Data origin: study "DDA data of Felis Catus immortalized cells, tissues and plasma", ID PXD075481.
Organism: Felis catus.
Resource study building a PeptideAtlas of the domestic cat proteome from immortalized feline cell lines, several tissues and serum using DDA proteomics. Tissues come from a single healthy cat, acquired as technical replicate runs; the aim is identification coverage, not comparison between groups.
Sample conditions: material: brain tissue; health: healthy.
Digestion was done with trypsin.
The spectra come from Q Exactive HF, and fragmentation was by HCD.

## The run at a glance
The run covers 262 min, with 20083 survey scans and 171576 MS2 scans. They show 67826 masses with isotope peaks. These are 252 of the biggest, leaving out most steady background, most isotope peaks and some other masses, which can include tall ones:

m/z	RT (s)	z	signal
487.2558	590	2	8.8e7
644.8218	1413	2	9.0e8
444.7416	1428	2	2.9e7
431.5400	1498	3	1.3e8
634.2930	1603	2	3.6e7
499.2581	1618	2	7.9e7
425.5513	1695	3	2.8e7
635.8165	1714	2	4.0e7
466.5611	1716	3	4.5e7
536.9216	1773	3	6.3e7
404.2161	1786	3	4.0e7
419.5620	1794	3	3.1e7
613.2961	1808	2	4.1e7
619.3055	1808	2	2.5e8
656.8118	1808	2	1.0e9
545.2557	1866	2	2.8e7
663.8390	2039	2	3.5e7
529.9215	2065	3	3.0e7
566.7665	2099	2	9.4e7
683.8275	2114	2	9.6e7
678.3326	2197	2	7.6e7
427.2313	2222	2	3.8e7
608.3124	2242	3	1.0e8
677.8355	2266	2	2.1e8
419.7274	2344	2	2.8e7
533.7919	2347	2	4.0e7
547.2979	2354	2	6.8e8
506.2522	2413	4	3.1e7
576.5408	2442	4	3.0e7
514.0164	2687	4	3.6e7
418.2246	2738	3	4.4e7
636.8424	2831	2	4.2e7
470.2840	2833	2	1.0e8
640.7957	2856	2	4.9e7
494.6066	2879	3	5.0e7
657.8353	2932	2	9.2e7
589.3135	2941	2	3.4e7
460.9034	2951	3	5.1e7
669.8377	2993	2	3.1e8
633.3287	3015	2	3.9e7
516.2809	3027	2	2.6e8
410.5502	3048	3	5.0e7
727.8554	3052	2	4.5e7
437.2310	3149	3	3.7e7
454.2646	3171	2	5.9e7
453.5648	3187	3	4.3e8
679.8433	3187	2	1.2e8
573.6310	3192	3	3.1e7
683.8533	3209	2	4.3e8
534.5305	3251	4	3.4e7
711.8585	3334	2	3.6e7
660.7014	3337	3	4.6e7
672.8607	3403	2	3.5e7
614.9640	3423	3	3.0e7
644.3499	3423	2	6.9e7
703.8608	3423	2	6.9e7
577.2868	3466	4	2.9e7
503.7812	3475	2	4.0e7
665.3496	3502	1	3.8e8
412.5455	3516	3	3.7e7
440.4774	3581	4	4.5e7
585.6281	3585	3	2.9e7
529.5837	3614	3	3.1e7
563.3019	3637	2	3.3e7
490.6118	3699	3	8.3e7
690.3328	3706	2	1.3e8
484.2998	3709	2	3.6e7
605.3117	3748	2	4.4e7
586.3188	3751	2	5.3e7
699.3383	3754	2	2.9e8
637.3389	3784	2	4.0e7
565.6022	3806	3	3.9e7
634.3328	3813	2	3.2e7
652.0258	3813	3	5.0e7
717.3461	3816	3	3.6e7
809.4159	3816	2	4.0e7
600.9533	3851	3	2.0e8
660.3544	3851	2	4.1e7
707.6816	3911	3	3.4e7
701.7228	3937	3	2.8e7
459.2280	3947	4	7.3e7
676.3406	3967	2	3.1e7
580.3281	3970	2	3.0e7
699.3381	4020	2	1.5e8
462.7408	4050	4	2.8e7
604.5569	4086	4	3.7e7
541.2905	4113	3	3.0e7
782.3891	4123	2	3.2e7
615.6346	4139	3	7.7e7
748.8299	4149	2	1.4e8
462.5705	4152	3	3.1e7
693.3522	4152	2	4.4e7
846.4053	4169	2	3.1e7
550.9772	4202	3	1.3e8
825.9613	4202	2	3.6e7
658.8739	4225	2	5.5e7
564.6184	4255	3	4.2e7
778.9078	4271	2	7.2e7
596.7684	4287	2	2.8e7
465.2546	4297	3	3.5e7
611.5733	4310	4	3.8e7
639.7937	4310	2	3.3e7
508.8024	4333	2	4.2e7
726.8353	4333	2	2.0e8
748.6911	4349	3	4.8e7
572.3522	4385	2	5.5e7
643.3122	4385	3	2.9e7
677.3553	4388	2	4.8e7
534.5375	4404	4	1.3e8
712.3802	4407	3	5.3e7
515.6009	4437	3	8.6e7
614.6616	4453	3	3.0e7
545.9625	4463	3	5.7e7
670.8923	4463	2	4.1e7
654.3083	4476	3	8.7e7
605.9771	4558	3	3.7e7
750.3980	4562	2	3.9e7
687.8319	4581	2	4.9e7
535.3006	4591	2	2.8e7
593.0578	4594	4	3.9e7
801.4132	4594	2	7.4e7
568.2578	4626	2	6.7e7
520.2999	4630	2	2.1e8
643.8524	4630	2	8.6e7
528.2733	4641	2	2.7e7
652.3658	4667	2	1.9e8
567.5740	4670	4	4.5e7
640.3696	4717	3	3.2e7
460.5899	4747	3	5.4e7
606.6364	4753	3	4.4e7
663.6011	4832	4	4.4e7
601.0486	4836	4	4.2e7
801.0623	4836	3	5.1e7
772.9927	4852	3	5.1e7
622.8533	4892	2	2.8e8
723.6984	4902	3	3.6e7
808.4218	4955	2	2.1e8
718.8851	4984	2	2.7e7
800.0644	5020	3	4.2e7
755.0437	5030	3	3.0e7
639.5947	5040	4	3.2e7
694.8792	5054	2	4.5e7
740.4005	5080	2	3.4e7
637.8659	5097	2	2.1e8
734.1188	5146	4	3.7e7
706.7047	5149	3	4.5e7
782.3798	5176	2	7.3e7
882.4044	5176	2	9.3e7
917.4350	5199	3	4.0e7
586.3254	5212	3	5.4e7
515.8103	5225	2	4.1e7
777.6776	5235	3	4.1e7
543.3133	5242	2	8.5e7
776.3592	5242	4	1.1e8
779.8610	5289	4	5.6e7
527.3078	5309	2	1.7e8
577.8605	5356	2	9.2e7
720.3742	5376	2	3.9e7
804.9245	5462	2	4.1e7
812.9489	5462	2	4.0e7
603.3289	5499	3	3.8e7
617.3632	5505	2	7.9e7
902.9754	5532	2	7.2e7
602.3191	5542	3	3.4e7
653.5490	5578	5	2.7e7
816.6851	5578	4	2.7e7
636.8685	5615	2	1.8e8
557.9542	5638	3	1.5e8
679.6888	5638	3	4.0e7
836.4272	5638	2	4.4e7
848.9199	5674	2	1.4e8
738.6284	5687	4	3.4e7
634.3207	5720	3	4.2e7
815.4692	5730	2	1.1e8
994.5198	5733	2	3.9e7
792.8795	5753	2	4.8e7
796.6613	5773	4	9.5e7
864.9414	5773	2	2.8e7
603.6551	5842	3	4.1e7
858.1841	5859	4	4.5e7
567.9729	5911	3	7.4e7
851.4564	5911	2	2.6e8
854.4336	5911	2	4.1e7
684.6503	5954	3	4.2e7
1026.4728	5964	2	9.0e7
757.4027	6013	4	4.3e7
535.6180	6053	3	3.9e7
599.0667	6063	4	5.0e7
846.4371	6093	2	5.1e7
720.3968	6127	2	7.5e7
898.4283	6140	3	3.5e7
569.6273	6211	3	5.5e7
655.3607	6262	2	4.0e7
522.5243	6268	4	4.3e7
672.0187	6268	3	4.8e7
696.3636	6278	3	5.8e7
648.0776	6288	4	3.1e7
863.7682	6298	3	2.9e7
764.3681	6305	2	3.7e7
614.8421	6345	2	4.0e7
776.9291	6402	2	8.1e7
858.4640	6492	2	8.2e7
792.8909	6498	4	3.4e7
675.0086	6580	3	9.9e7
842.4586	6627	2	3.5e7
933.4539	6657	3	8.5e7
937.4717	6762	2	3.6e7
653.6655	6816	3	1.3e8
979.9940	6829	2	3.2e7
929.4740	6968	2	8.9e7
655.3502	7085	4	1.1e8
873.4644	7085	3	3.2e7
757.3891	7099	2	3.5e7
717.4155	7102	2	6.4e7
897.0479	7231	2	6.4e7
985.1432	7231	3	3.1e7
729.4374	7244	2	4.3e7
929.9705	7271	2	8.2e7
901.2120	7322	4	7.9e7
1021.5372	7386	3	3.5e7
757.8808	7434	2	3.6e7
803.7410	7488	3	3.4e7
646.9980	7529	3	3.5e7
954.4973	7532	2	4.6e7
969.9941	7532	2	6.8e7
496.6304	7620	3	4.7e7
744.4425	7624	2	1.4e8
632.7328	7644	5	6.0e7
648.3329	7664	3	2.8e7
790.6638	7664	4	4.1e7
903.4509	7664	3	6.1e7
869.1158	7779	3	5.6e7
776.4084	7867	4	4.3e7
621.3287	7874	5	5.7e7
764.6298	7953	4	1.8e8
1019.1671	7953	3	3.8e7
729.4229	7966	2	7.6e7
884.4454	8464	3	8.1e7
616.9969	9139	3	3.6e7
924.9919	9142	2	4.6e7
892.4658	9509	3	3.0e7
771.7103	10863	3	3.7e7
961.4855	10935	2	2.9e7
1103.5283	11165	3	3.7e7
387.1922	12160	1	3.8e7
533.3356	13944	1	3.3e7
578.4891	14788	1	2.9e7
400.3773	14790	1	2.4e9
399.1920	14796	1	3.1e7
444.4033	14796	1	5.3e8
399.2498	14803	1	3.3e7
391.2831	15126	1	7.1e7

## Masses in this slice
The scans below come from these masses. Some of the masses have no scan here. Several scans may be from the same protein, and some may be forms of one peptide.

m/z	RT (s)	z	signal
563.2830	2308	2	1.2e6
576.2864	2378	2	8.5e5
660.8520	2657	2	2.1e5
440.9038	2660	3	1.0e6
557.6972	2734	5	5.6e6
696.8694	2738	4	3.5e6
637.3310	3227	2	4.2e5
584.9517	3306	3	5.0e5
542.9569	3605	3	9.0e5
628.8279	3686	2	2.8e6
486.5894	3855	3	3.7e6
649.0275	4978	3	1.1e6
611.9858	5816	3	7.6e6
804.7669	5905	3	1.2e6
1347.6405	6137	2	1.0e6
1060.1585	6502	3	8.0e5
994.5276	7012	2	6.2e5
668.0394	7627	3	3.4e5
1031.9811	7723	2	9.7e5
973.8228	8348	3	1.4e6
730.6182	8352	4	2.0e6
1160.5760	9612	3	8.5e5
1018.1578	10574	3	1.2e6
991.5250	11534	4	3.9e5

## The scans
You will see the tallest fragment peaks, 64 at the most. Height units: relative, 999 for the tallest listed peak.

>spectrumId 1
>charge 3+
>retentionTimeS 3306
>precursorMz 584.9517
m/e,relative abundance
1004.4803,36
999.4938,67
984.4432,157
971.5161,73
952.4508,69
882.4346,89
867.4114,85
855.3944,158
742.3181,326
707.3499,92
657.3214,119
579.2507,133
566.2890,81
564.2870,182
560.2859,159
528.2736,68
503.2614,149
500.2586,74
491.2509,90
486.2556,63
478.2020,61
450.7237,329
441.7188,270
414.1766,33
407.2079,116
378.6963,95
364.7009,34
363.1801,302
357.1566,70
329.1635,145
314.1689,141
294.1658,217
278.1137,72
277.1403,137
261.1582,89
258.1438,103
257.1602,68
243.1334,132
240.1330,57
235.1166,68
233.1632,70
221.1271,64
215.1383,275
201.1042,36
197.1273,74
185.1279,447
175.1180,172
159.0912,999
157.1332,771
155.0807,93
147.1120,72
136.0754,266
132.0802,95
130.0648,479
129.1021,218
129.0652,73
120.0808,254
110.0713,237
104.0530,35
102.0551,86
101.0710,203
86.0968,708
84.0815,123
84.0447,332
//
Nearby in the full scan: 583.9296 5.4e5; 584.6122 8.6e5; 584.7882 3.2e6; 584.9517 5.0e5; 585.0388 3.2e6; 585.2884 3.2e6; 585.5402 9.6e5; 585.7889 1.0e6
Identified fragments:
* 175.1180 = y1+
* 503.2614 = y5+
* 560.2859 = y6+
* 657.3214 = y7+
* 329.1635 = y7++
* 882.4346 = y10+
* 441.7188 = y10++
* 999.4938 = b10+
* 84.0447 = a1+
* 240.1330 = PAA internal
* 86.0968 = imm(L/I)
* 101.0710 = imm(Q)
* 136.0754 = imm(Y)
Peptide call: [Gln->pyro-Glu]-QVTLYDPAAGPPGSSGPR
ID confidence: 45%
Other candidates: IEYNVEHSVDYVER selected as M+1, probability 10%; anything else, probability 45%
Source protein: Kinesin motor domain-containing protein (KIF26A, A0ABI7X264), if the peptide is right
Another precursor seems to contribute: AIEIYTDMGR (2+, m/z 584.79): b2+ 185.1279, b3+ 314.1689, y3+ 363.1801, y4+ 478.2020, y5+ 579.2507, y6+ 742.3181, y7+ 855.3944, y8+ 984.4432

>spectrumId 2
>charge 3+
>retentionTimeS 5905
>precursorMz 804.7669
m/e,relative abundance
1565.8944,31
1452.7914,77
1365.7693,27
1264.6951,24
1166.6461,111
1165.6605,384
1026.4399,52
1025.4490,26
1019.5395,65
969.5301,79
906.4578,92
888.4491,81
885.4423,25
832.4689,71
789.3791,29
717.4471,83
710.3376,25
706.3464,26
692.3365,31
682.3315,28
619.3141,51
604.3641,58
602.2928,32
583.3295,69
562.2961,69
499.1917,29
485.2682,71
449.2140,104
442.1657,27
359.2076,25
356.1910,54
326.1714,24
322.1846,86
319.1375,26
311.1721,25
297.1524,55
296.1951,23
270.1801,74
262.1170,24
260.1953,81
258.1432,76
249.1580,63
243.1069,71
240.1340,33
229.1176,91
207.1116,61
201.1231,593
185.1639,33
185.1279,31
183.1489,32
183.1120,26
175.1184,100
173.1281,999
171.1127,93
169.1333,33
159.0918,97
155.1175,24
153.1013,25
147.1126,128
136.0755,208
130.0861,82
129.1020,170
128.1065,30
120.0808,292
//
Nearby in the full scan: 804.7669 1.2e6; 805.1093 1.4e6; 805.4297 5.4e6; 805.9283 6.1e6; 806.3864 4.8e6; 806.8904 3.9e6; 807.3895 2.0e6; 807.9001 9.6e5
Identified fragments:
* 147.1126 = y1+
* 260.1953 = y2+
* 604.3641 = y6+
* 717.4471 = y7+
* 832.4689 = y8+
* 969.5301 = y9+
* 485.2682 = y9++
* 1165.6605 = y11+
* 583.3295 = y11++
* 1365.7693 = y13+
* 1452.7914 = y14+
* 1565.8944 = y15+
* 201.1231 = b2+
* 129.1020 = y1-H2O+
* 130.0861 = y1-NH3+
* 183.1120 = b2-H2O+
* 296.1951 = b3-H2O+
* 173.1281 = a2+
* 171.1127 = IG internal
* 185.1279 = AL internal
* 229.1176 = DL internal
* 240.1340 = IGS-H2O internal
* 243.1069 = NGA internal
* 258.1432 = IGS internal
* 262.1170 = FN internal
* 270.1801 = VIG internal
* 319.1375 = FNG internal
* 356.1910 = NGAL internal
* 449.2140 = PVHD internal
* 562.2961 = PVHDL internal
* 619.3141 = PVHDLG internal
* 120.0808 = imm(F)
Peptide call: TVIGSFNGALSTVPVHDLGSTVIK
ID confidence: 90%
Source protein: Acetyl-CoA acetyltransferase 2 (HMGCLL1, A0ABI7Z4M2)

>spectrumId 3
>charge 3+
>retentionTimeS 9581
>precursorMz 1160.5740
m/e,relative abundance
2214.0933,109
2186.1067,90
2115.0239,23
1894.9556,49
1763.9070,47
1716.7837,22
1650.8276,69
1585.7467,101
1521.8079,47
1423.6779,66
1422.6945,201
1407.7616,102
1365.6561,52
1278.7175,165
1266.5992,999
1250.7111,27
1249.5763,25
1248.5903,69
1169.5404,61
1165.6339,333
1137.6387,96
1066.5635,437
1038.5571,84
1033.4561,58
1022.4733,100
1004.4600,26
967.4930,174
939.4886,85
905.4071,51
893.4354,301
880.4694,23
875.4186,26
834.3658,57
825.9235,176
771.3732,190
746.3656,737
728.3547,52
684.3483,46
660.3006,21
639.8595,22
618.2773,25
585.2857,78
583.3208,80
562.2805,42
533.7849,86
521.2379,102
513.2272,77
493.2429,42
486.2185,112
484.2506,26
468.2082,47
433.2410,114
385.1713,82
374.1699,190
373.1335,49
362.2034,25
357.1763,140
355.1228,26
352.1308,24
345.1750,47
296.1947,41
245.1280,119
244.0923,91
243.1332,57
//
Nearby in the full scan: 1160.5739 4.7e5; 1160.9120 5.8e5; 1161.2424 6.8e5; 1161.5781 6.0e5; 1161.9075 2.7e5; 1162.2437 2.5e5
Identified fragments:
* 362.2034 = y3+
* 433.2410 = y4+
* 562.2805 = y5+
* 746.3656 = y7+
* 893.4354 = y8+
* 1022.4733 = y9+
* 1169.5404 = y10+
* 585.2857 = y10++
* 1266.5992 = y11+
* 1365.6561 = y12+
* 1422.6945 = y13+
* 1585.7467 = y14+
* 1716.7837 = y15+
* 771.3732 = b7+
* 967.4930 = b9+
* 484.2506 = b9++
* 1066.5635 = b10+
* 533.7849 = b10++
* 1165.6339 = b11+
* 583.3208 = b11++
* 1278.7175 = b12+
* 639.8595 = b12++
* 1407.7616 = b13+
* 1521.8079 = b14+
* 1650.8276 = b15+
* 825.9235 = b15++
* 1763.9070 = b16+
* 1894.9556 = b17+
* 2115.0239 = b19+
* 2214.0933 = b20+
* 345.1750 = y3-NH3+
* 728.3547 = y7-H2O+
* 875.4186 = y8-H2O+
* 1004.4600 = y9-H2O+
* 1248.5903 = y11-H2O+
* 1249.5763 = y11-NH3+
* 939.4886 = b17-NH3++
* 1137.6387 = a11+
* 1250.7111 = a12+
* 243.1332 = LE internal
* 244.0923 = EN internal
* 245.1280 = PF internal
* 296.1947 = PVV internal
* 352.1308 = MYG internal
* 355.1228 = ENE-H2O internal
* 357.1763 = LEN internal
* 373.1335 = ENE internal
* 374.1699 = PFE internal
* 385.1713 = PSEA internal
* 486.2185 = LENE internal
* 513.2272 = PSEAQ internal
* 521.2379 = PFEF internal
Peptide call: SAIRDNNPVVVLENELMYGVPFEFPSEAQSK
ID confidence: 99%
Source protein: Pyruvate dehydrogenase E1 component subunit beta (PDHB, A0ABI7YSZ8)

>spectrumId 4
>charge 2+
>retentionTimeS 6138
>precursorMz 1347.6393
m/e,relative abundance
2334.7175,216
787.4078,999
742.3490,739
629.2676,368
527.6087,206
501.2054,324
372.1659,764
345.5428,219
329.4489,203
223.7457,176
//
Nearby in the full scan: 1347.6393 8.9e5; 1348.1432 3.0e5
Identified fragments:
* 372.1659 = b3+
* 501.2054 = b4+
* 629.2676 = b5+
Peptide call: SHFEQWGTLTDC[Carbamidomethyl]VVM[Oxidation]RDPNTKR selected as M+1
ID confidence: 25%
Other candidates: SHFEQWGTITDC[Carbamidomethyl]VVM[Oxidation]RDPNTKR selected as M+1, probability 10%; anything else, probability 65%
Source protein: RRM domain-containing protein (HNRNPA1, A0ABI7ZTH1), if the peptide is right

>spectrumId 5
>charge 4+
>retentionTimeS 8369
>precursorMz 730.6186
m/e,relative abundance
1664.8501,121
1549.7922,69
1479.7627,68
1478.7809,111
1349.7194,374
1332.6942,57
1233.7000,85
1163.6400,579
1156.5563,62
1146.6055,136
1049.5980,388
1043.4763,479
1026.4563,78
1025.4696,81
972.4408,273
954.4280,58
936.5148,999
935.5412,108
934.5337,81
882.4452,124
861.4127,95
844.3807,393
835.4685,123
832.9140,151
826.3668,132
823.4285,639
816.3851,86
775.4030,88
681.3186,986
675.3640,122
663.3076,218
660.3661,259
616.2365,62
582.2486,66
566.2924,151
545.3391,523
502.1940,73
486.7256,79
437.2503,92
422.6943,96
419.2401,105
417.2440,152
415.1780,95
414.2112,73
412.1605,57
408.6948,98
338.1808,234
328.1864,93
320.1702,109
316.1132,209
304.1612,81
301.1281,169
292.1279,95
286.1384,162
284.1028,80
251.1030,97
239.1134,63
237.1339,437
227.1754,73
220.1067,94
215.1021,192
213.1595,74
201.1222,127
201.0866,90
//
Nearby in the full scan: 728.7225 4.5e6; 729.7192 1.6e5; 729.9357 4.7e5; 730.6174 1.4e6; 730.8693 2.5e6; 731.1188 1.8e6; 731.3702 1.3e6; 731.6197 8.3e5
Identified fragments:
* 304.1612 = y2+
* 417.2440 = y3+
* 545.3391 = y4+
* 660.3661 = y5+
* 823.4285 = y6+
* 936.5148 = y7+
* 1049.5980 = y8+
* 1163.6400 = y9+
* 1349.7194 = y10+
* 675.3640 = y10++
* 1549.7922 = y12+
* 775.4030 = y12++
* 832.9140 = y13++
* 882.4452 = y14++
* 237.1339 = b2+
* 338.1808 = b3+
* 437.2503 = b4+
* 566.2924 = b5+
* 681.3186 = b6+
* 844.3807 = b7+
* 422.6943 = b7++
* 972.4408 = b8+
* 486.7256 = b8++
* 1043.4763 = b9+
* 1156.5563 = b10+
* 1146.6055 = y9-NH3+
* 1332.6942 = y10-NH3+
* 320.1702 = b3-H2O+
* 419.2401 = b4-H2O+
* 663.3076 = b6-H2O+
* 826.3668 = b7-H2O+
* 954.4280 = b8-H2O+
* 1025.4696 = b9-H2O+
* 1026.4563 = b9-NH3+
* 816.3851 = a7+
* 201.0866 = AE internal
* 201.1222 = TV internal
* 213.1595 = IV internal
* 215.1021 = VD internal
* 227.1754 = IL internal
* 239.1134 = HT internal
* 286.1384 = VDA internal
* 292.1279 = YQ internal
* 301.1281 = WN internal
* 316.1132 = DAE internal
* 328.1864 = IVD internal
* 414.2112 = WNI internal
* 415.1780 = VDAE internal
* 502.1940 = DAEW internal
Peptide call: VHTVEDYQAIVDAEWNILYDKLER
ID confidence: 98%
Source protein: T-complex protein 1 subunit eta (CCT7, A0ABI7X8I1)

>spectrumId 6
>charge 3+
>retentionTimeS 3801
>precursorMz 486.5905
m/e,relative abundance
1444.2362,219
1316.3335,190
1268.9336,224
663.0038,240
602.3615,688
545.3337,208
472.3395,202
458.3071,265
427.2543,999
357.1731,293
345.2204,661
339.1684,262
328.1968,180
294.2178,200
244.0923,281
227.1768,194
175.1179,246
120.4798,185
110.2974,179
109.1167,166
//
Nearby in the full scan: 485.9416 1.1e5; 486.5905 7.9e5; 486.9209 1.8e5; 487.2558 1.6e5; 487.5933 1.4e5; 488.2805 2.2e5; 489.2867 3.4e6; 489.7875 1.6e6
Identified fragments:
* 175.1179 = y1+
* 345.2204 = y3+
* 458.3071 = y4+
* 545.3337 = y5+
* 602.3615 = y6+
* 244.0923 = b2+
* 357.1731 = b3+
* 328.1968 = y3-NH3+
* 339.1684 = b3-H2O+
Peptide call: ENLLEEQGSIAVR
ID confidence: 99%
Source protein: Spectrin alpha, non-erythrocytic 1 (SPTAN1, A0ABI8AFI9)

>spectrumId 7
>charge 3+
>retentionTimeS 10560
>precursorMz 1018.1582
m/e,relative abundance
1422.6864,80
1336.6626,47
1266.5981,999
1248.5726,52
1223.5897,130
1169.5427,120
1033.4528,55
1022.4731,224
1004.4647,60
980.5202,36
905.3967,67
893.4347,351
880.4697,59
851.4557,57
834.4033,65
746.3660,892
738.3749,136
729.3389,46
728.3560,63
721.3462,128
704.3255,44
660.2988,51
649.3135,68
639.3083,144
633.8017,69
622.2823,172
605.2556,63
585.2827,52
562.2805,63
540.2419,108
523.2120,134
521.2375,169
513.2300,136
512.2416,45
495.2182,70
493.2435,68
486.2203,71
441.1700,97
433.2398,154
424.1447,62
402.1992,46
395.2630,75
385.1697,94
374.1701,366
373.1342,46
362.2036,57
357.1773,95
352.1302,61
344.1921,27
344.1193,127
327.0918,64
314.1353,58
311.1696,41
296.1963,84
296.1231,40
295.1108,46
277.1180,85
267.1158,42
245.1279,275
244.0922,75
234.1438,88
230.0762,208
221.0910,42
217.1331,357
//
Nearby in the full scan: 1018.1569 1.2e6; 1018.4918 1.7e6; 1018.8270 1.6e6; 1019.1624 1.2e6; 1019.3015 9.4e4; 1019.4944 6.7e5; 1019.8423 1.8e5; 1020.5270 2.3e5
Against scan 3, this peptide measures about 427.25 Da lighter. Shared peaks include scan 3's y5+, y7+, y8+, y9+, y10+, y10++, y11+ and y13+. Moved by the same mass: that scan's b7+ to 344.1193 (b3+ here), b9+ to 540.2419 (b5+ here), b10+ to 639.3083 (b6+ here), b11+ to 738.3749 (b7+ here), b12+ to 851.4557 (b8+ here).
Identified fragments:
* 234.1438 = y2+
* 362.2036 = y3+
* 433.2398 = y4+
* 562.2805 = y5+
* 649.3135 = y6+
* 746.3660 = y7+
* 893.4347 = y8+
* 1022.4731 = y9+
* 1169.5427 = y10+
* 585.2827 = y10++
* 1266.5981 = y11+
* 633.8017 = y11++
* 1422.6864 = y13+
* 230.0762 = b2+
* 344.1193 = b3+
* 441.1700 = b4+
* 540.2419 = b5+
* 639.3083 = b6+
* 738.3749 = b7+
* 851.4557 = b8+
* 1223.5897 = b11+
* 1336.6626 = b12+
* 344.1921 = y3-H2O+
* 728.3560 = y7-H2O+
* 729.3389 = y7-NH3+
* 1004.4647 = y9-H2O+
* 1248.5726 = y11-H2O+
* 327.0918 = b3-NH3+
* 424.1447 = b4-NH3+
* 523.2120 = b5-NH3+
* 622.2823 = b6-NH3+
* 721.3462 = b7-NH3+
* 512.2416 = a5+
* 217.1331 = PF-CO internal
* 221.0910 = YG internal
* 244.0922 = EN internal
* 245.1279 = PF internal
* 267.1158 = MY-CO internal
* 277.1180 = FE internal
* 295.1108 = MY internal
* 296.1231 = PSE-H2O internal
* 296.1963 = PVV internal
* 311.1696 = NPV internal
* 314.1353 = PSE internal
* 352.1302 = MYG internal
* 357.1773 = LEN internal
* 373.1342 = ENE internal
* 374.1701 = PFE internal
* 385.1697 = PSEA internal
* 395.2630 = PVVV internal
* 486.2203 = LENE internal
* 513.2300 = PSEAQ internal
* 521.2375 = PFEF internal
Peptide call: DNNPVVVLENELMYGVPFEFPSEAQSK
ID confidence: 99%
Source protein: Pyruvate dehydrogenase E1 component subunit beta (PDHB, A0ABI7YSZ8)

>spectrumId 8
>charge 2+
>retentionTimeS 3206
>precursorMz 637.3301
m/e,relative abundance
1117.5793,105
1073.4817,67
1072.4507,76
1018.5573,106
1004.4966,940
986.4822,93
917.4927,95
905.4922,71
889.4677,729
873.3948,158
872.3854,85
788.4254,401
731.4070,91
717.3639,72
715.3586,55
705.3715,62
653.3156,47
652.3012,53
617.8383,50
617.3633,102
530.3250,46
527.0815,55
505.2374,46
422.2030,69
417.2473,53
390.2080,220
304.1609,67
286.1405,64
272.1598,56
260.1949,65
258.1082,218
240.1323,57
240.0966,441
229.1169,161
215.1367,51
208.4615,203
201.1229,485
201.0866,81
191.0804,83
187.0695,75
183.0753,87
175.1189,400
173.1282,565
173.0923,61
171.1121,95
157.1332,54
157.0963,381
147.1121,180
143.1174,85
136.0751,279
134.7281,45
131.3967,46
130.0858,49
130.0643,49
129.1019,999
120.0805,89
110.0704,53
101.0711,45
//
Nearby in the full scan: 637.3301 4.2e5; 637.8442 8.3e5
Identified fragments:
* 175.1189 = y1+
* 304.1609 = y2+
* 417.2473 = y3+
* 530.3250 = y4+
* 617.3633 = y5+
* 731.4070 = y6+
* 788.4254 = y7+
* 889.4677 = y8+
* 1004.4966 = y9+
* 1117.5793 = y10+
* 157.0963 = b2+
* 986.4822 = y9-H2O+
* 129.1019 = a2+
* 229.1169 = ID internal
Peptide call: GVIDTGNSLIER
ID confidence: 90%
Source protein: Spectrin alpha, non-erythrocytic 1 (SPTAN1, A0ABI8AFI9)
Another precursor seems to contribute: SLAEGYFDSAGR (2+, m/z 636.80): b2+ 201.1229, b3+ 272.1598, y4+ 390.2080, y5+ 505.2374, y6+ 652.3012, y8+ 872.3854

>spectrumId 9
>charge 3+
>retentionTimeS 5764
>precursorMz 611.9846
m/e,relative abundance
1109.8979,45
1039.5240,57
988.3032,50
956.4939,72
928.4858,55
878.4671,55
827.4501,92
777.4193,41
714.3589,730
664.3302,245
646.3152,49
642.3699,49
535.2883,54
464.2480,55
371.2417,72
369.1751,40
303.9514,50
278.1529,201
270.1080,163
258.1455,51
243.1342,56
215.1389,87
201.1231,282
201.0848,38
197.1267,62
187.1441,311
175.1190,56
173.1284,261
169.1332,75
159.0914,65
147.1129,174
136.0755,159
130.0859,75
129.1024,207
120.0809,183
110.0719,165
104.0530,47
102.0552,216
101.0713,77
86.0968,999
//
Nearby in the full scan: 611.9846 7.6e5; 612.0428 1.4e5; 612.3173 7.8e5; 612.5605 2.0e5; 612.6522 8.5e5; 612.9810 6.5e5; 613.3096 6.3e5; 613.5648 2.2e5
Identified fragments:
* 147.1129 = y1+
* 278.1529 = y2+
* 464.2480 = y4+
* 535.2883 = y5+
* 664.3302 = y6+
* 777.4193 = y7+
* 878.4671 = y8+
* 215.1389 = b2+
* 371.2417 = b3+
* 714.3589 = b6+
* 827.4501 = b7+
* 956.4939 = b8+
* 129.1024 = y1-H2O+
* 130.0859 = y1-NH3+
* 646.3152 = y6-H2O+
* 197.1267 = b2-H2O+
* 1039.5240 = b9-H2O+
* 187.1441 = a2+
* 928.4858 = a8+
* 243.1342 = IE internal
* 258.1455 = ASV internal
* 86.0968 = imm(L/I)
* 102.0552 = imm(E)
* 104.0530 = imm(M)
Peptide call: TIRPMDIETIEASVMK
ID confidence: 99%
Source protein: Pyruvate dehydrogenase E1 component subunit beta (PDHB, A0ABI7YSZ8)

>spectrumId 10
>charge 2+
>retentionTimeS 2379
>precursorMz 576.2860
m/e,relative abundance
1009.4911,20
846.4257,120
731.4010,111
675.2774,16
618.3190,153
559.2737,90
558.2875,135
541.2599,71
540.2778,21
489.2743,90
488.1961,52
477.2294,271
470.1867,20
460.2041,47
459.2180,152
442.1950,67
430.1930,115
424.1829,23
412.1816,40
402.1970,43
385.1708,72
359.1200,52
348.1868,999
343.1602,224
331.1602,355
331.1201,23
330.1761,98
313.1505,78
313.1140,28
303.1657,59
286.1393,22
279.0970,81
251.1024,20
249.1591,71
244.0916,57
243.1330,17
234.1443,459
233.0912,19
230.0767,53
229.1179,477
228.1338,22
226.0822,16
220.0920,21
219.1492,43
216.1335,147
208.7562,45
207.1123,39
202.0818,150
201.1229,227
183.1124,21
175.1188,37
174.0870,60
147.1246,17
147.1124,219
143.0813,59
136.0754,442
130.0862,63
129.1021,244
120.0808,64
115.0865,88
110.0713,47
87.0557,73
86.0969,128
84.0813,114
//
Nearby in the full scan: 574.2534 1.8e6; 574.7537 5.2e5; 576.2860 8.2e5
Identified fragments:
* 175.1188 = y1+
* 489.2743 = y4+
* 618.3190 = y5+
* 731.4010 = y6+
* 846.4257 = y7+
* 1009.4911 = y8+
* 143.0813 = b2+
* 115.0865 = a2+
* 86.0969 = imm(L/I)
* 87.0557 = imm(N)
* 136.0754 = imm(Y)
Peptide call: AAYDIEVNTR
ID confidence: 99%
Source protein: Flotillin (FLOT1, A0ABI8A189)

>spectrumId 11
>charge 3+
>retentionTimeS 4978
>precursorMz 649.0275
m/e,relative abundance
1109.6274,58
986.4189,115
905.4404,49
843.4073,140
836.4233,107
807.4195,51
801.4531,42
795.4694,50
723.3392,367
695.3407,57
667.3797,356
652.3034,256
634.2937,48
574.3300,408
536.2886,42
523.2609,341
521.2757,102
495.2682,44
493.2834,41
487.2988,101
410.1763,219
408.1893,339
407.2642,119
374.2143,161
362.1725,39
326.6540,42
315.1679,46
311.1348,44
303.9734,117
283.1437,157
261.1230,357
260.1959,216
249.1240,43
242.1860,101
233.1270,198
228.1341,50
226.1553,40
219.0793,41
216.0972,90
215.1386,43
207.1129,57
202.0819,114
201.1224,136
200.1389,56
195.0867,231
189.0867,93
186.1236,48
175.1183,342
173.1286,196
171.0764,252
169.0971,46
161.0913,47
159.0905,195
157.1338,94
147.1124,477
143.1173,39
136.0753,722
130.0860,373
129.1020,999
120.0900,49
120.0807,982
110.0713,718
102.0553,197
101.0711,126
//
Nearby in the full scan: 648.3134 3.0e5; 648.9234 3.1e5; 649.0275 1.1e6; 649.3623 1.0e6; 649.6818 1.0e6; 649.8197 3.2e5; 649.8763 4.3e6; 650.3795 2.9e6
Identified fragments:
* 147.1124 = y1+
* 260.1959 = y2+
* 407.2642 = y3+
* 667.3797 = y5+
* 795.4694 = y6+
* 1109.6274 = y9+
* 195.0867 = b2+
* 410.1763 = b4+
* 523.2609 = b5+
* 652.3034 = b6+
* 326.6540 = b6++
* 723.3392 = b7+
* 362.1725 = b7++
* 836.4233 = b8+
* 129.1020 = y1-H2O+
* 130.0860 = y1-NH3+
* 242.1860 = y2-H2O+
* 634.2937 = b6-H2O+
* 905.4404 = b9-H2O+
* 495.2682 = a5+
* 695.3407 = a7+
* 173.1286 = IS-CO internal
* 200.1389 = NI-CO internal
* 201.1224 = IS internal
* 202.0819 = SN internal
* 216.0972 = TN internal
* 226.1553 = KP internal
* 228.1341 = NI internal
* 233.1270 = PY-CO internal
* 261.1230 = PY internal
* 315.1679 = ISN internal
* 408.1893 = PYF internal
* 521.2757 = PYFL internal
* 536.2886 = KPYF internal
* 102.0553 = imm(E)
* 110.0713 = imm(H)
* 120.0807 = imm(F)
* 136.0753 = imm(Y)
Peptide call: HGTNIEAISNLKPYFLK
ID confidence: 99%
Source protein: Acetyl-CoA acetyltransferase 2 (HMGCLL1, A0ABI7Z4M2)
Another precursor seems to contribute: TSIDAYDNFDNISLAQR (3+, m/z 648.30): y1+ 175.1183, b2+ 189.0867, y3+ 374.2143, y4+ 487.2988, y5+ 574.3300, y7+ 801.4531

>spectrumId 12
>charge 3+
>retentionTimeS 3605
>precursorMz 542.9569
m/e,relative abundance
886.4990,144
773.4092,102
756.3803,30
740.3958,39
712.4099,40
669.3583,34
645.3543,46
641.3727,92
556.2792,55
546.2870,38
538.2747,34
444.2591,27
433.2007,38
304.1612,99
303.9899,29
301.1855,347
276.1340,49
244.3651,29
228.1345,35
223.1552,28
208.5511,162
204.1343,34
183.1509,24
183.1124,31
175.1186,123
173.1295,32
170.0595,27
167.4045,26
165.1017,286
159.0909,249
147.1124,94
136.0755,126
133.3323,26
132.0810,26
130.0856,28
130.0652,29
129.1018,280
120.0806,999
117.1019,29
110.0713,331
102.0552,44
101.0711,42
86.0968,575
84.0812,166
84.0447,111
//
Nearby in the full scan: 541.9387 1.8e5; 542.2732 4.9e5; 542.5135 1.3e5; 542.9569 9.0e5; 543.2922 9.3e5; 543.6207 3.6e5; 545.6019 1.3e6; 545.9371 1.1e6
Identified fragments:
* 175.1186 = y1+
* 304.1612 = y2+
* 433.2007 = y3+
* 546.2870 = y4+
* 645.3543 = y5+
* 773.4092 = y6+
* 886.4990 = y7+
* 740.3958 = y12++
* 276.1340 = b2+
* 756.3803 = y6-NH3+
* 228.1345 = QV internal
* 84.0447 = imm(E-H2O)
* 86.0968 = imm(L/I)
* 101.0711 = imm(Q)
* 102.0552 = imm(E)
* 110.0713 = imm(H)
* 120.0806 = imm(F)
Peptide call: FQVQTHLQVIEER
ID confidence: 99%
Source protein: Amyloid beta precursor like protein 1 (APLP1, A0ABI8A173)

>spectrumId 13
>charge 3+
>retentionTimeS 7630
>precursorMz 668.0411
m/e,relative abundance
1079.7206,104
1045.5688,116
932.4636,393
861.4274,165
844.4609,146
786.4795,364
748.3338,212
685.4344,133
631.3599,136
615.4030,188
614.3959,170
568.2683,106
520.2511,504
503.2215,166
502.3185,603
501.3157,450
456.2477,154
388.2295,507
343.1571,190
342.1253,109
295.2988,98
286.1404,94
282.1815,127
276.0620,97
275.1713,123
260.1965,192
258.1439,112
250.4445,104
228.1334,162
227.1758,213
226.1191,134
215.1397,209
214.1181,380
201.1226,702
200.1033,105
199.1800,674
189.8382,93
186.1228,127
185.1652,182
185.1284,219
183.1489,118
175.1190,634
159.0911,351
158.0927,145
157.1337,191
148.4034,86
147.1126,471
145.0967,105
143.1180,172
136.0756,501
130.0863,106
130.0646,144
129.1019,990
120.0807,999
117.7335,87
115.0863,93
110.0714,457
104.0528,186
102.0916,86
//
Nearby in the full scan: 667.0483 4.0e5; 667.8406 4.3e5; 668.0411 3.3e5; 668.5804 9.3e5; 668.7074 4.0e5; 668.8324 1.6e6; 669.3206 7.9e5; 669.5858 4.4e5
Identified fragments:
* 147.1126 = y1+
* 260.1965 = y2+
* 502.3185 = y4+
* 631.3599 = y5+
* 844.4609 = y7+
* 520.2511 = b4+
* 748.3338 = b6+
* 861.4274 = b7+
* 932.4636 = b8+
* 1045.5688 = b9+
* 129.1019 = y1-H2O+
* 130.0863 = y1-NH3+
* 503.2215 = b4-NH3+
* 456.2477 = LNVE internal
* 104.0528 = imm(M)
* 136.0756 = imm(Y)
Peptide call: KYNNPMIALLNVELELK
ID confidence: 99%
Source protein: T-complex protein 1 subunit eta (CCT7, A0ABI7X8I1)
Another precursor seems to contribute: KVSLLGWSDGGITALIAAAR (3+, m/z 667.05): y1+ 175.1190, y4+ 388.2295, y5+ 501.3157, y6+ 614.3959, y7+ 685.4344, y8+ 786.4795

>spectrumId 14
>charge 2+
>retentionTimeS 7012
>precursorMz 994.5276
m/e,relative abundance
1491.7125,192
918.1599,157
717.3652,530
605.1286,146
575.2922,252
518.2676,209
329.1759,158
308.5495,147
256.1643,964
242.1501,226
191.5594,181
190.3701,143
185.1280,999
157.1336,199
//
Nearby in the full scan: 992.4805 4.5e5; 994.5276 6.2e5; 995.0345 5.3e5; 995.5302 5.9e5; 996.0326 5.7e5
Identified fragments:
* 518.2676 = y4+
* 575.2922 = y5+
* 717.3652 = y7+
* 185.1280 = b2+
* 256.1643 = b3+
* 157.1336 = a2+
* 242.1501 = LQ internal
Peptide call: IAALQSFADQLIAAGHYAK
ID confidence: 90%
Source protein: Spectrin alpha, non-erythrocytic 1 (SPTAN1, A0ABI8AFI9)

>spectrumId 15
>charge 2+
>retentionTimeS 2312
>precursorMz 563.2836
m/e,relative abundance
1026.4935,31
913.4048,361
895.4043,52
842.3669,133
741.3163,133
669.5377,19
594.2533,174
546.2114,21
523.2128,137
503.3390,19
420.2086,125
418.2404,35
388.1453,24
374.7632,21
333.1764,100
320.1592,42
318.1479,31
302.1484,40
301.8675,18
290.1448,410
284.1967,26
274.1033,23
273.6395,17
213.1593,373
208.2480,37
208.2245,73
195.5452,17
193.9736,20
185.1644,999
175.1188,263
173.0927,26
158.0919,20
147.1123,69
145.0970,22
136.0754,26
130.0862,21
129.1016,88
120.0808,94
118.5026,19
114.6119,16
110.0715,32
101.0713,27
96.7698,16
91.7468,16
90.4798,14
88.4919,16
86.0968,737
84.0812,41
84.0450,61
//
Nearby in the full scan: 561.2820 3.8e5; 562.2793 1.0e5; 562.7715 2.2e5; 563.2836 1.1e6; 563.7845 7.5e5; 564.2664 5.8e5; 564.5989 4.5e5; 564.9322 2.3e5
Identified fragments:
* 147.1123 = y1+
* 333.1764 = y3+
* 420.2086 = y4+
* 523.2128 = y5+
* 594.2533 = y6+
* 741.3163 = y7+
* 842.3669 = y8+
* 913.4048 = y9+
* 1026.4935 = y10+
* 213.1593 = b2+
* 284.1967 = b3+
* 129.1016 = y1-H2O+
* 130.0862 = y1-NH3+
* 895.4043 = y9-H2O+
* 185.1644 = a2+
* 145.0970 = AT-CO internal
* 173.0927 = AT internal
* 274.1033 = SGE internal
* 302.1484 = ATF-H2O internal
* 320.1592 = ATF internal
* 84.0450 = imm(E-H2O)
* 84.0812 = imm(K-NH3)
* 86.0968 = imm(L/I)
* 120.0808 = imm(F)
Peptide call: VIATFACSGEK
ID confidence: 99%
Source protein: Aldehyde dehydrogenase domain-containing protein (ALDH9A1, A0ABI7W1M2)

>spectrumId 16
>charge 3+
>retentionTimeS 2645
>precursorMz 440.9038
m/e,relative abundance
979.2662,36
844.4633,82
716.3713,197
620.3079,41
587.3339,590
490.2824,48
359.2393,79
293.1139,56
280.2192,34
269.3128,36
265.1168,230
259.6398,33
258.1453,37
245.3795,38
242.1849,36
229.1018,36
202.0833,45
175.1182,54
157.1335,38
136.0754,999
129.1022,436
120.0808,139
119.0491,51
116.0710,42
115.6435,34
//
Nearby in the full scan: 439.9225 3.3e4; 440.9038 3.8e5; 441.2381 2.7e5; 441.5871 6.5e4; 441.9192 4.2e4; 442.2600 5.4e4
Identified fragments:
* 175.1182 = y1+
* 359.2393 = y3+
* 490.2824 = y4+
* 587.3339 = y5+
* 716.3713 = y6+
* 844.4633 = y7+
* 293.1139 = b2+
* 265.1168 = a2+
* 229.1018 = PM internal
* 242.1849 = LK internal
* 258.1453 = KE internal
* 136.0754 = imm(Y)
Peptide call: YEALKEPMIAR
ID confidence: 99%
Source protein: Spectrin alpha, non-erythrocytic 1 (SPTAN1, A0ABI8AFI9)

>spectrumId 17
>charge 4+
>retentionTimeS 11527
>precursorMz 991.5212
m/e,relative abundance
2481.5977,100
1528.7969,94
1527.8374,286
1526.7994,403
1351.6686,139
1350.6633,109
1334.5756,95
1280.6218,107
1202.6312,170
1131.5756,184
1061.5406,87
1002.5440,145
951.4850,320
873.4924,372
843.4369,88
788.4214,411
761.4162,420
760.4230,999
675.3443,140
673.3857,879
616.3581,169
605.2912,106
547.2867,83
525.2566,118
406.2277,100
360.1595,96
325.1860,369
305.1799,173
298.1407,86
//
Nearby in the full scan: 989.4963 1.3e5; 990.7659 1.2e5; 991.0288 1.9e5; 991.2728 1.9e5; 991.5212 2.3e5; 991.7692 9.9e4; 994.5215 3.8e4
Identified fragments:
* 305.1799 = y3+
* 406.2277 = y4+
* 616.3581 = y6+
* 673.3857 = y7+
* 760.4230 = y8+
* 873.4924 = y9+
* 1002.5440 = y10+
* 1131.5756 = y11+
* 1202.6312 = y12+
* 1526.7994 = y15+
* 547.2867 = b5+
* 675.3443 = b6+
* 788.4214 = b7+
* 951.4850 = b8+
* 1350.6633 = b12+
* 1061.5406 = b9-H2O+
* 325.1860 = PQV internal
* 360.1595 = LDM internal
* 1351.6686 = b12+ isotope
Peptide call: KAEAFQLYQEAAQLDMLLEKLPQVAEEISGPLTSAK selected as M+3
ID confidence: 60%
Other candidates: KAEAFQLYQ[Deamidated]EAAQLDMLLEKLPQVAEEISGPLTSAK selected as M+2, probability 20%; KAEAFQLYQEAAQ[Deamidated]LDMLLEKLPQVAEEISGPLTSAK selected as M+2, probability 5%
Source protein: Flotillin (FLOT1, A0ABI8A189)

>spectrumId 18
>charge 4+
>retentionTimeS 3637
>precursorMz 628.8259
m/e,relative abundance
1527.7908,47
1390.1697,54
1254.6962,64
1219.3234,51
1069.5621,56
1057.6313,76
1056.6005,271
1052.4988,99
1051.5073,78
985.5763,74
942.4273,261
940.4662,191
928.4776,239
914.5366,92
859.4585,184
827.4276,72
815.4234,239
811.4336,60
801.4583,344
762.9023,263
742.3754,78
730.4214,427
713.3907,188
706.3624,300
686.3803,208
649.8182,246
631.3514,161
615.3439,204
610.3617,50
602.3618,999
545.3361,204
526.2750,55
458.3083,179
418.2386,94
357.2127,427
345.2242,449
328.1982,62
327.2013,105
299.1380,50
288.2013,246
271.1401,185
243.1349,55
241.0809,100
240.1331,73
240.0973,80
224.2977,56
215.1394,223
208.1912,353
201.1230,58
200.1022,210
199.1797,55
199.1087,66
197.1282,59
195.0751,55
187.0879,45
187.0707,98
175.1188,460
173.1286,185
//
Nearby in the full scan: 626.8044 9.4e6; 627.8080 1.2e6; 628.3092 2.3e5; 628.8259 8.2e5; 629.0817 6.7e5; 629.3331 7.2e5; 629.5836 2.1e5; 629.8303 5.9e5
Compared with scan 6, this peptide measures about 1054.52 Da heavier. Recurring here: that scan's y1+, y3+, y4+, y5+ and y6+.
Identified fragments:
* 175.1188 = y1+
* 345.2242 = y3+
* 458.3083 = y4+
* 545.3361 = y5+
* 602.3618 = y6+
* 730.4214 = y7+
* 859.4585 = y8+
* 357.2127 = b3+
* 811.4336 = b8+
* 649.8182 = b12++
* 706.3624 = b13++
* 762.9023 = b14++
* 827.4276 = b15++
* 328.1982 = y3-NH3+
* 713.3907 = y7-NH3+
* 173.1286 = SI-CO internal
* 200.1022 = AQ internal
* 201.1230 = SI internal
* 215.1394 = LE-CO internal
* 243.1349 = LE internal
Peptide call: KLDPAQSASREN[Deamidated]LLEEQGSIAVR
ID confidence: 85%
Other candidates: KLDPAQ[Deamidated]SASRENLLEEQGSIAVR, probability 5%
Source protein: Spectrin alpha, non-erythrocytic 1 (SPTAN1, A0ABI8AFI9)

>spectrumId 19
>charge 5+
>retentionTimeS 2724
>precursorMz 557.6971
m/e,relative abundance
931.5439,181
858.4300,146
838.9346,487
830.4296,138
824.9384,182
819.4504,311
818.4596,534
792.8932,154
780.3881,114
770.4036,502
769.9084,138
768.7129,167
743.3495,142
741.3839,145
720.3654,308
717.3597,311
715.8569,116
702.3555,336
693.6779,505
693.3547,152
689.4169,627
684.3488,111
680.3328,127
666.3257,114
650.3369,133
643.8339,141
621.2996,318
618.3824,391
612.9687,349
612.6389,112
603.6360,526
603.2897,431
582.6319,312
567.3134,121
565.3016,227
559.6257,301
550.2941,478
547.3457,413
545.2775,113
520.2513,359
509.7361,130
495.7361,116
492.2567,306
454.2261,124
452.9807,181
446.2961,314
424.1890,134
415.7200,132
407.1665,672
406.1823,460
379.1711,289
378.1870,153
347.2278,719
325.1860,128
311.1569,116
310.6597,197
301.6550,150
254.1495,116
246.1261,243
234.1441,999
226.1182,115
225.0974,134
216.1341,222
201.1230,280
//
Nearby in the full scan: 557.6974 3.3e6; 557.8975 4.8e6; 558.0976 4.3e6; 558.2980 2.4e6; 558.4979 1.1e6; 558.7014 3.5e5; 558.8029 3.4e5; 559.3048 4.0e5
Identified fragments:
* 234.1441 = y2+
* 347.2278 = y3+
* 446.2961 = y4+
* 547.3457 = y5+
* 618.3824 = y6+
* 689.4169 = y7+
* 818.4596 = y8+
* 931.5439 = y9+
* 741.3839 = y14++
* 819.4504 = y15++
* 650.3369 = y18+++
* 424.1890 = b4+
* 565.3016 = b16+++
* 780.3881 = b22+++
* 216.1341 = y2-H2O+
* 684.3488 = y13-NH3++
* 406.1823 = b4-H2O+
* 407.1665 = b4-NH3+
* 520.2513 = b5-NH3+
* 621.2996 = b6-NH3+
* 310.6597 = b6-H2O++
* 311.1569 = b6-NH3++
* 720.3654 = b7-NH3+
* 643.8339 = b12-NH3++
* 769.9084 = b15-H2O++
* 770.4036 = b15-NH3++
* 838.9346 = b16-NH3++
* 201.1230 = TV internal
* 225.0974 = SH internal
* 254.1495 = PVG internal
Peptide call: QGTHITVVSHSRPVGHC[Carbamidomethyl]LEAATVLSK
ID confidence: 99%
Source protein: Pyruvate dehydrogenase E1 component subunit beta (PDHB, A0ABI7YSZ8)

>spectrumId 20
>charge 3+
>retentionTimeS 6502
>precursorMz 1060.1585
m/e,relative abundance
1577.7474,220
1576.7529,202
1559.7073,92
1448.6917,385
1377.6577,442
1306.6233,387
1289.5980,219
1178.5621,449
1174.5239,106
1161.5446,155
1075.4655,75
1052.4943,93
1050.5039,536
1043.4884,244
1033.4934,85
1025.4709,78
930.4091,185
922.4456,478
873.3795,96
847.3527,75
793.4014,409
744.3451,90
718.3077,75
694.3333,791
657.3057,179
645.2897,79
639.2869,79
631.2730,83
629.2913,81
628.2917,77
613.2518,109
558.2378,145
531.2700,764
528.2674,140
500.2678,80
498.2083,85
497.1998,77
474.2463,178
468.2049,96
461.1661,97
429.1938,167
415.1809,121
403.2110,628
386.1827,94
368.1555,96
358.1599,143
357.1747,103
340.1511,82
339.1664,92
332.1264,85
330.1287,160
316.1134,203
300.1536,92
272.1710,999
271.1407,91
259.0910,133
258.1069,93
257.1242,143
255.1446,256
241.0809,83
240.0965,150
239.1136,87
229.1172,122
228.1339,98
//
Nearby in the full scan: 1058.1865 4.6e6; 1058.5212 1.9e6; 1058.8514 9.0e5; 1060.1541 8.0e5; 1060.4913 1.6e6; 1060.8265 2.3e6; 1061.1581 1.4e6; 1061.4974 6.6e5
Identified fragments:
* 272.1710 = y2+
* 403.2110 = y3+
* 474.2463 = y4+
* 531.2700 = y5+
* 694.3333 = y6+
* 793.4014 = y7+
* 922.4456 = y8+
* 1050.5039 = y9+
* 1178.5621 = y10+
* 1306.6233 = y11+
* 1377.6577 = y12+
* 1448.6917 = y13+
* 1576.7529 = y14+
* 300.1536 = b3+
* 415.1809 = b4+
* 528.2674 = b5+
* 657.3057 = b6+
* 744.3451 = b7+
* 873.3795 = b8+
* 930.4091 = b9+
* 1043.4884 = b10+
* 1174.5239 = b11+
* 255.1446 = y2-NH3+
* 386.1827 = y3-NH3+
* 229.1172 = y4-NH3++
* 1161.5446 = y10-NH3+
* 1289.5980 = y11-NH3+
* 1025.4709 = b10-H2O+
* 500.2678 = a5+
* 228.1339 = VQ internal
* 240.0965 = QE-H2O internal
* 241.0809 = EE-H2O internal
* 257.1242 = QQ internal
* 258.1069 = QE internal
* 259.0910 = EE internal
* 271.1407 = QAA internal
* 316.1134 = AED internal
* 330.1287 = AEE internal
* 332.1264 = MAE internal
* 339.1664 = EVQ-H2O internal
* 340.1511 = EDL-H2O internal
* 357.1747 = EVQ internal
* 358.1599 = EDL internal
* 461.1661 = MAEE internal
* 1577.7474 = y14+ isotope
Peptide call: VAEDLESEGLMAEEVQAAQQQEVYGAMPR
ID confidence: 99%
Source protein: Spectrin alpha, non-erythrocytic 1 (SPTAN1, A0ABI8AFI9)

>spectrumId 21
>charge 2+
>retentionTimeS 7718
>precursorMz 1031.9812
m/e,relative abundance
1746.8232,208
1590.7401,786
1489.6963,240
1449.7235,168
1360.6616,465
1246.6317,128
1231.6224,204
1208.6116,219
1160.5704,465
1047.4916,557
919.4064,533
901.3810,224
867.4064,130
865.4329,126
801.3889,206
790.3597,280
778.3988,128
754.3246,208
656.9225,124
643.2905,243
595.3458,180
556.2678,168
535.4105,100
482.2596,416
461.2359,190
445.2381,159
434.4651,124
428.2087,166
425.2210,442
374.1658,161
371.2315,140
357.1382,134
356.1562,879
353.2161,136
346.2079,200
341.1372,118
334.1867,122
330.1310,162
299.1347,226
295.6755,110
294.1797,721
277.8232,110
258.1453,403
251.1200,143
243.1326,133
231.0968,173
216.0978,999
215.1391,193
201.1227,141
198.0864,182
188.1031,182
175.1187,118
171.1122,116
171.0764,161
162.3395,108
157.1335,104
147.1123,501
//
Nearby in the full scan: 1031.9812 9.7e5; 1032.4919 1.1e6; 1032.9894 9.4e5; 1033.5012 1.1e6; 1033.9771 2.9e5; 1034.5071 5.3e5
Identified fragments:
* 147.1123 = y1+
* 294.1797 = y2+
* 425.2210 = y3+
* 556.2678 = y4+
* 643.2905 = y5+
* 790.3597 = y6+
* 919.4064 = y7+
* 1047.4916 = y8+
* 1160.5704 = y9+
* 1231.6224 = y10+
* 1360.6616 = y11+
* 1489.6963 = y12+
* 1590.7401 = y13+
* 1746.8232 = y15+
* 216.0978 = b2+
* 374.1658 = b4+
* 901.3810 = y7-H2O+
* 198.0864 = b2-H2O+
* 299.1347 = b3-H2O+
* 356.1562 = b4-H2O+
* 357.1382 = b4-NH3+
* 188.1031 = a2+
* 201.1227 = VT internal
* 231.0968 = TE internal
* 258.1453 = KE internal
* 330.1310 = EEA internal
Peptide call: NTTGVTEEALKEFSMMFK
ID confidence: 99%
Source protein: Spectrin alpha, non-erythrocytic 1 (SPTAN1, A0ABI8AFI9)

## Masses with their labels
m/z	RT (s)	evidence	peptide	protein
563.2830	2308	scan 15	VIATFACSGEK	ALDH9A1
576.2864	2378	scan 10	AAYDIEVNTR	FLOT1
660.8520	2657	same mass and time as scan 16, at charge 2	YEALKEPMIAR	SPTAN1
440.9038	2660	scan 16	YEALKEPMIAR	SPTAN1
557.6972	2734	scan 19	QGTHITVVSHSRPVGHC[Carbamidomethyl]LEAATVLSK	PDHB
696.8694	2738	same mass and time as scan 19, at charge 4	QGTHITVVSHSRPVGHC[Carbamidomethyl]LEAATVLSK	PDHB
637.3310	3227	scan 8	GVIDTGNSLIER	SPTAN1
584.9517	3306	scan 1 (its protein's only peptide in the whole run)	[Gln->pyro-Glu]-QVTLYDPAAGPPGSSGPR (only a guess)	KIF26A, if the peptide is right (rests on one peptide)
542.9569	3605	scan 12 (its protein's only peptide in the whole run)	FQVQTHLQVIEER	APLP1 (rests on one peptide)
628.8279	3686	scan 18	KLDPAQSASREN[Deamidated]LLEEQGSIAVR (site uncertain)	SPTAN1
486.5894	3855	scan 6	ENLLEEQGSIAVR	SPTAN1
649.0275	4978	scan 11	HGTNIEAISNLKPYFLK	HMGCLL1
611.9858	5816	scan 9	TIRPMDIETIEASVMK	PDHB
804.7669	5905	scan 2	TVIGSFNGALSTVPVHDLGSTVIK	HMGCLL1
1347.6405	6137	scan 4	SHFEQWGTLTDC[Carbamidomethyl]VVM[Oxidation]RDPNTKR selected as M+1 (only a guess)	HNRNPA1, if the peptide is right
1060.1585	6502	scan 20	VAEDLESEGLMAEEVQAAQQQEVYGAMPR	SPTAN1
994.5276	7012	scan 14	IAALQSFADQLIAAGHYAK	SPTAN1
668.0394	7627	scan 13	KYNNPMIALLNVELELK	CCT7
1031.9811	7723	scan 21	NTTGVTEEALKEFSMMFK	SPTAN1
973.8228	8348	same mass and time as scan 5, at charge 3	VHTVEDYQAIVDAEWNILYDKLER	CCT7
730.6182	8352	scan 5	VHTVEDYQAIVDAEWNILYDKLER	CCT7
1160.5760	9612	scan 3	SAIRDNNPVVVLENELMYGVPFEFPSEAQSK	PDHB
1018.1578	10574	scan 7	DNNPVVVLENELMYGVPFEFPSEAQSK	PDHB
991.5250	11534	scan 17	KAEAFQLYQEAAQLDMLLEKLPQVAEEISGPLTSAK selected as M+3 (uncertain)	FLOT1

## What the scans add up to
- Scans 2 and 11: 2 peptides of Acetyl-CoA acetyltransferase 2 (HMGCLL1, A0ABI7Z4M2). These scans cover residues 135-158 and 343-359 of its 516 residues.
- Scans 3, 7, 9 and 19: 4 peptides of Pyruvate dehydrogenase E1 component subunit beta (PDHB, A0ABI7YSZ8). These scans cover residues 189-219, 233-258 and 270-285 of its 359 residues.
- Scans 5 and 13: 2 peptides of T-complex protein 1 subunit eta (CCT7, A0ABI7X8I1). These scans cover residues 231-247 and 257-280 of its 543 residues.
- Scans 6, 8, 14, 16, 18, 20 and 21: 7 peptides of Spectrin alpha, non-erythrocytic 1 (SPTAN1, A0ABI8AFI9). These scans cover residues 766-776, 1023-1045, 1153-1181, 1501-1519, 1613-1624 and 2342-2359 of its 2498 residues.
- Scans 10 and 17: 2 peptides of Flotillin (FLOT1, A0ABI8A189). These scans cover residues 221-230 and 341-376 of its 427 residues.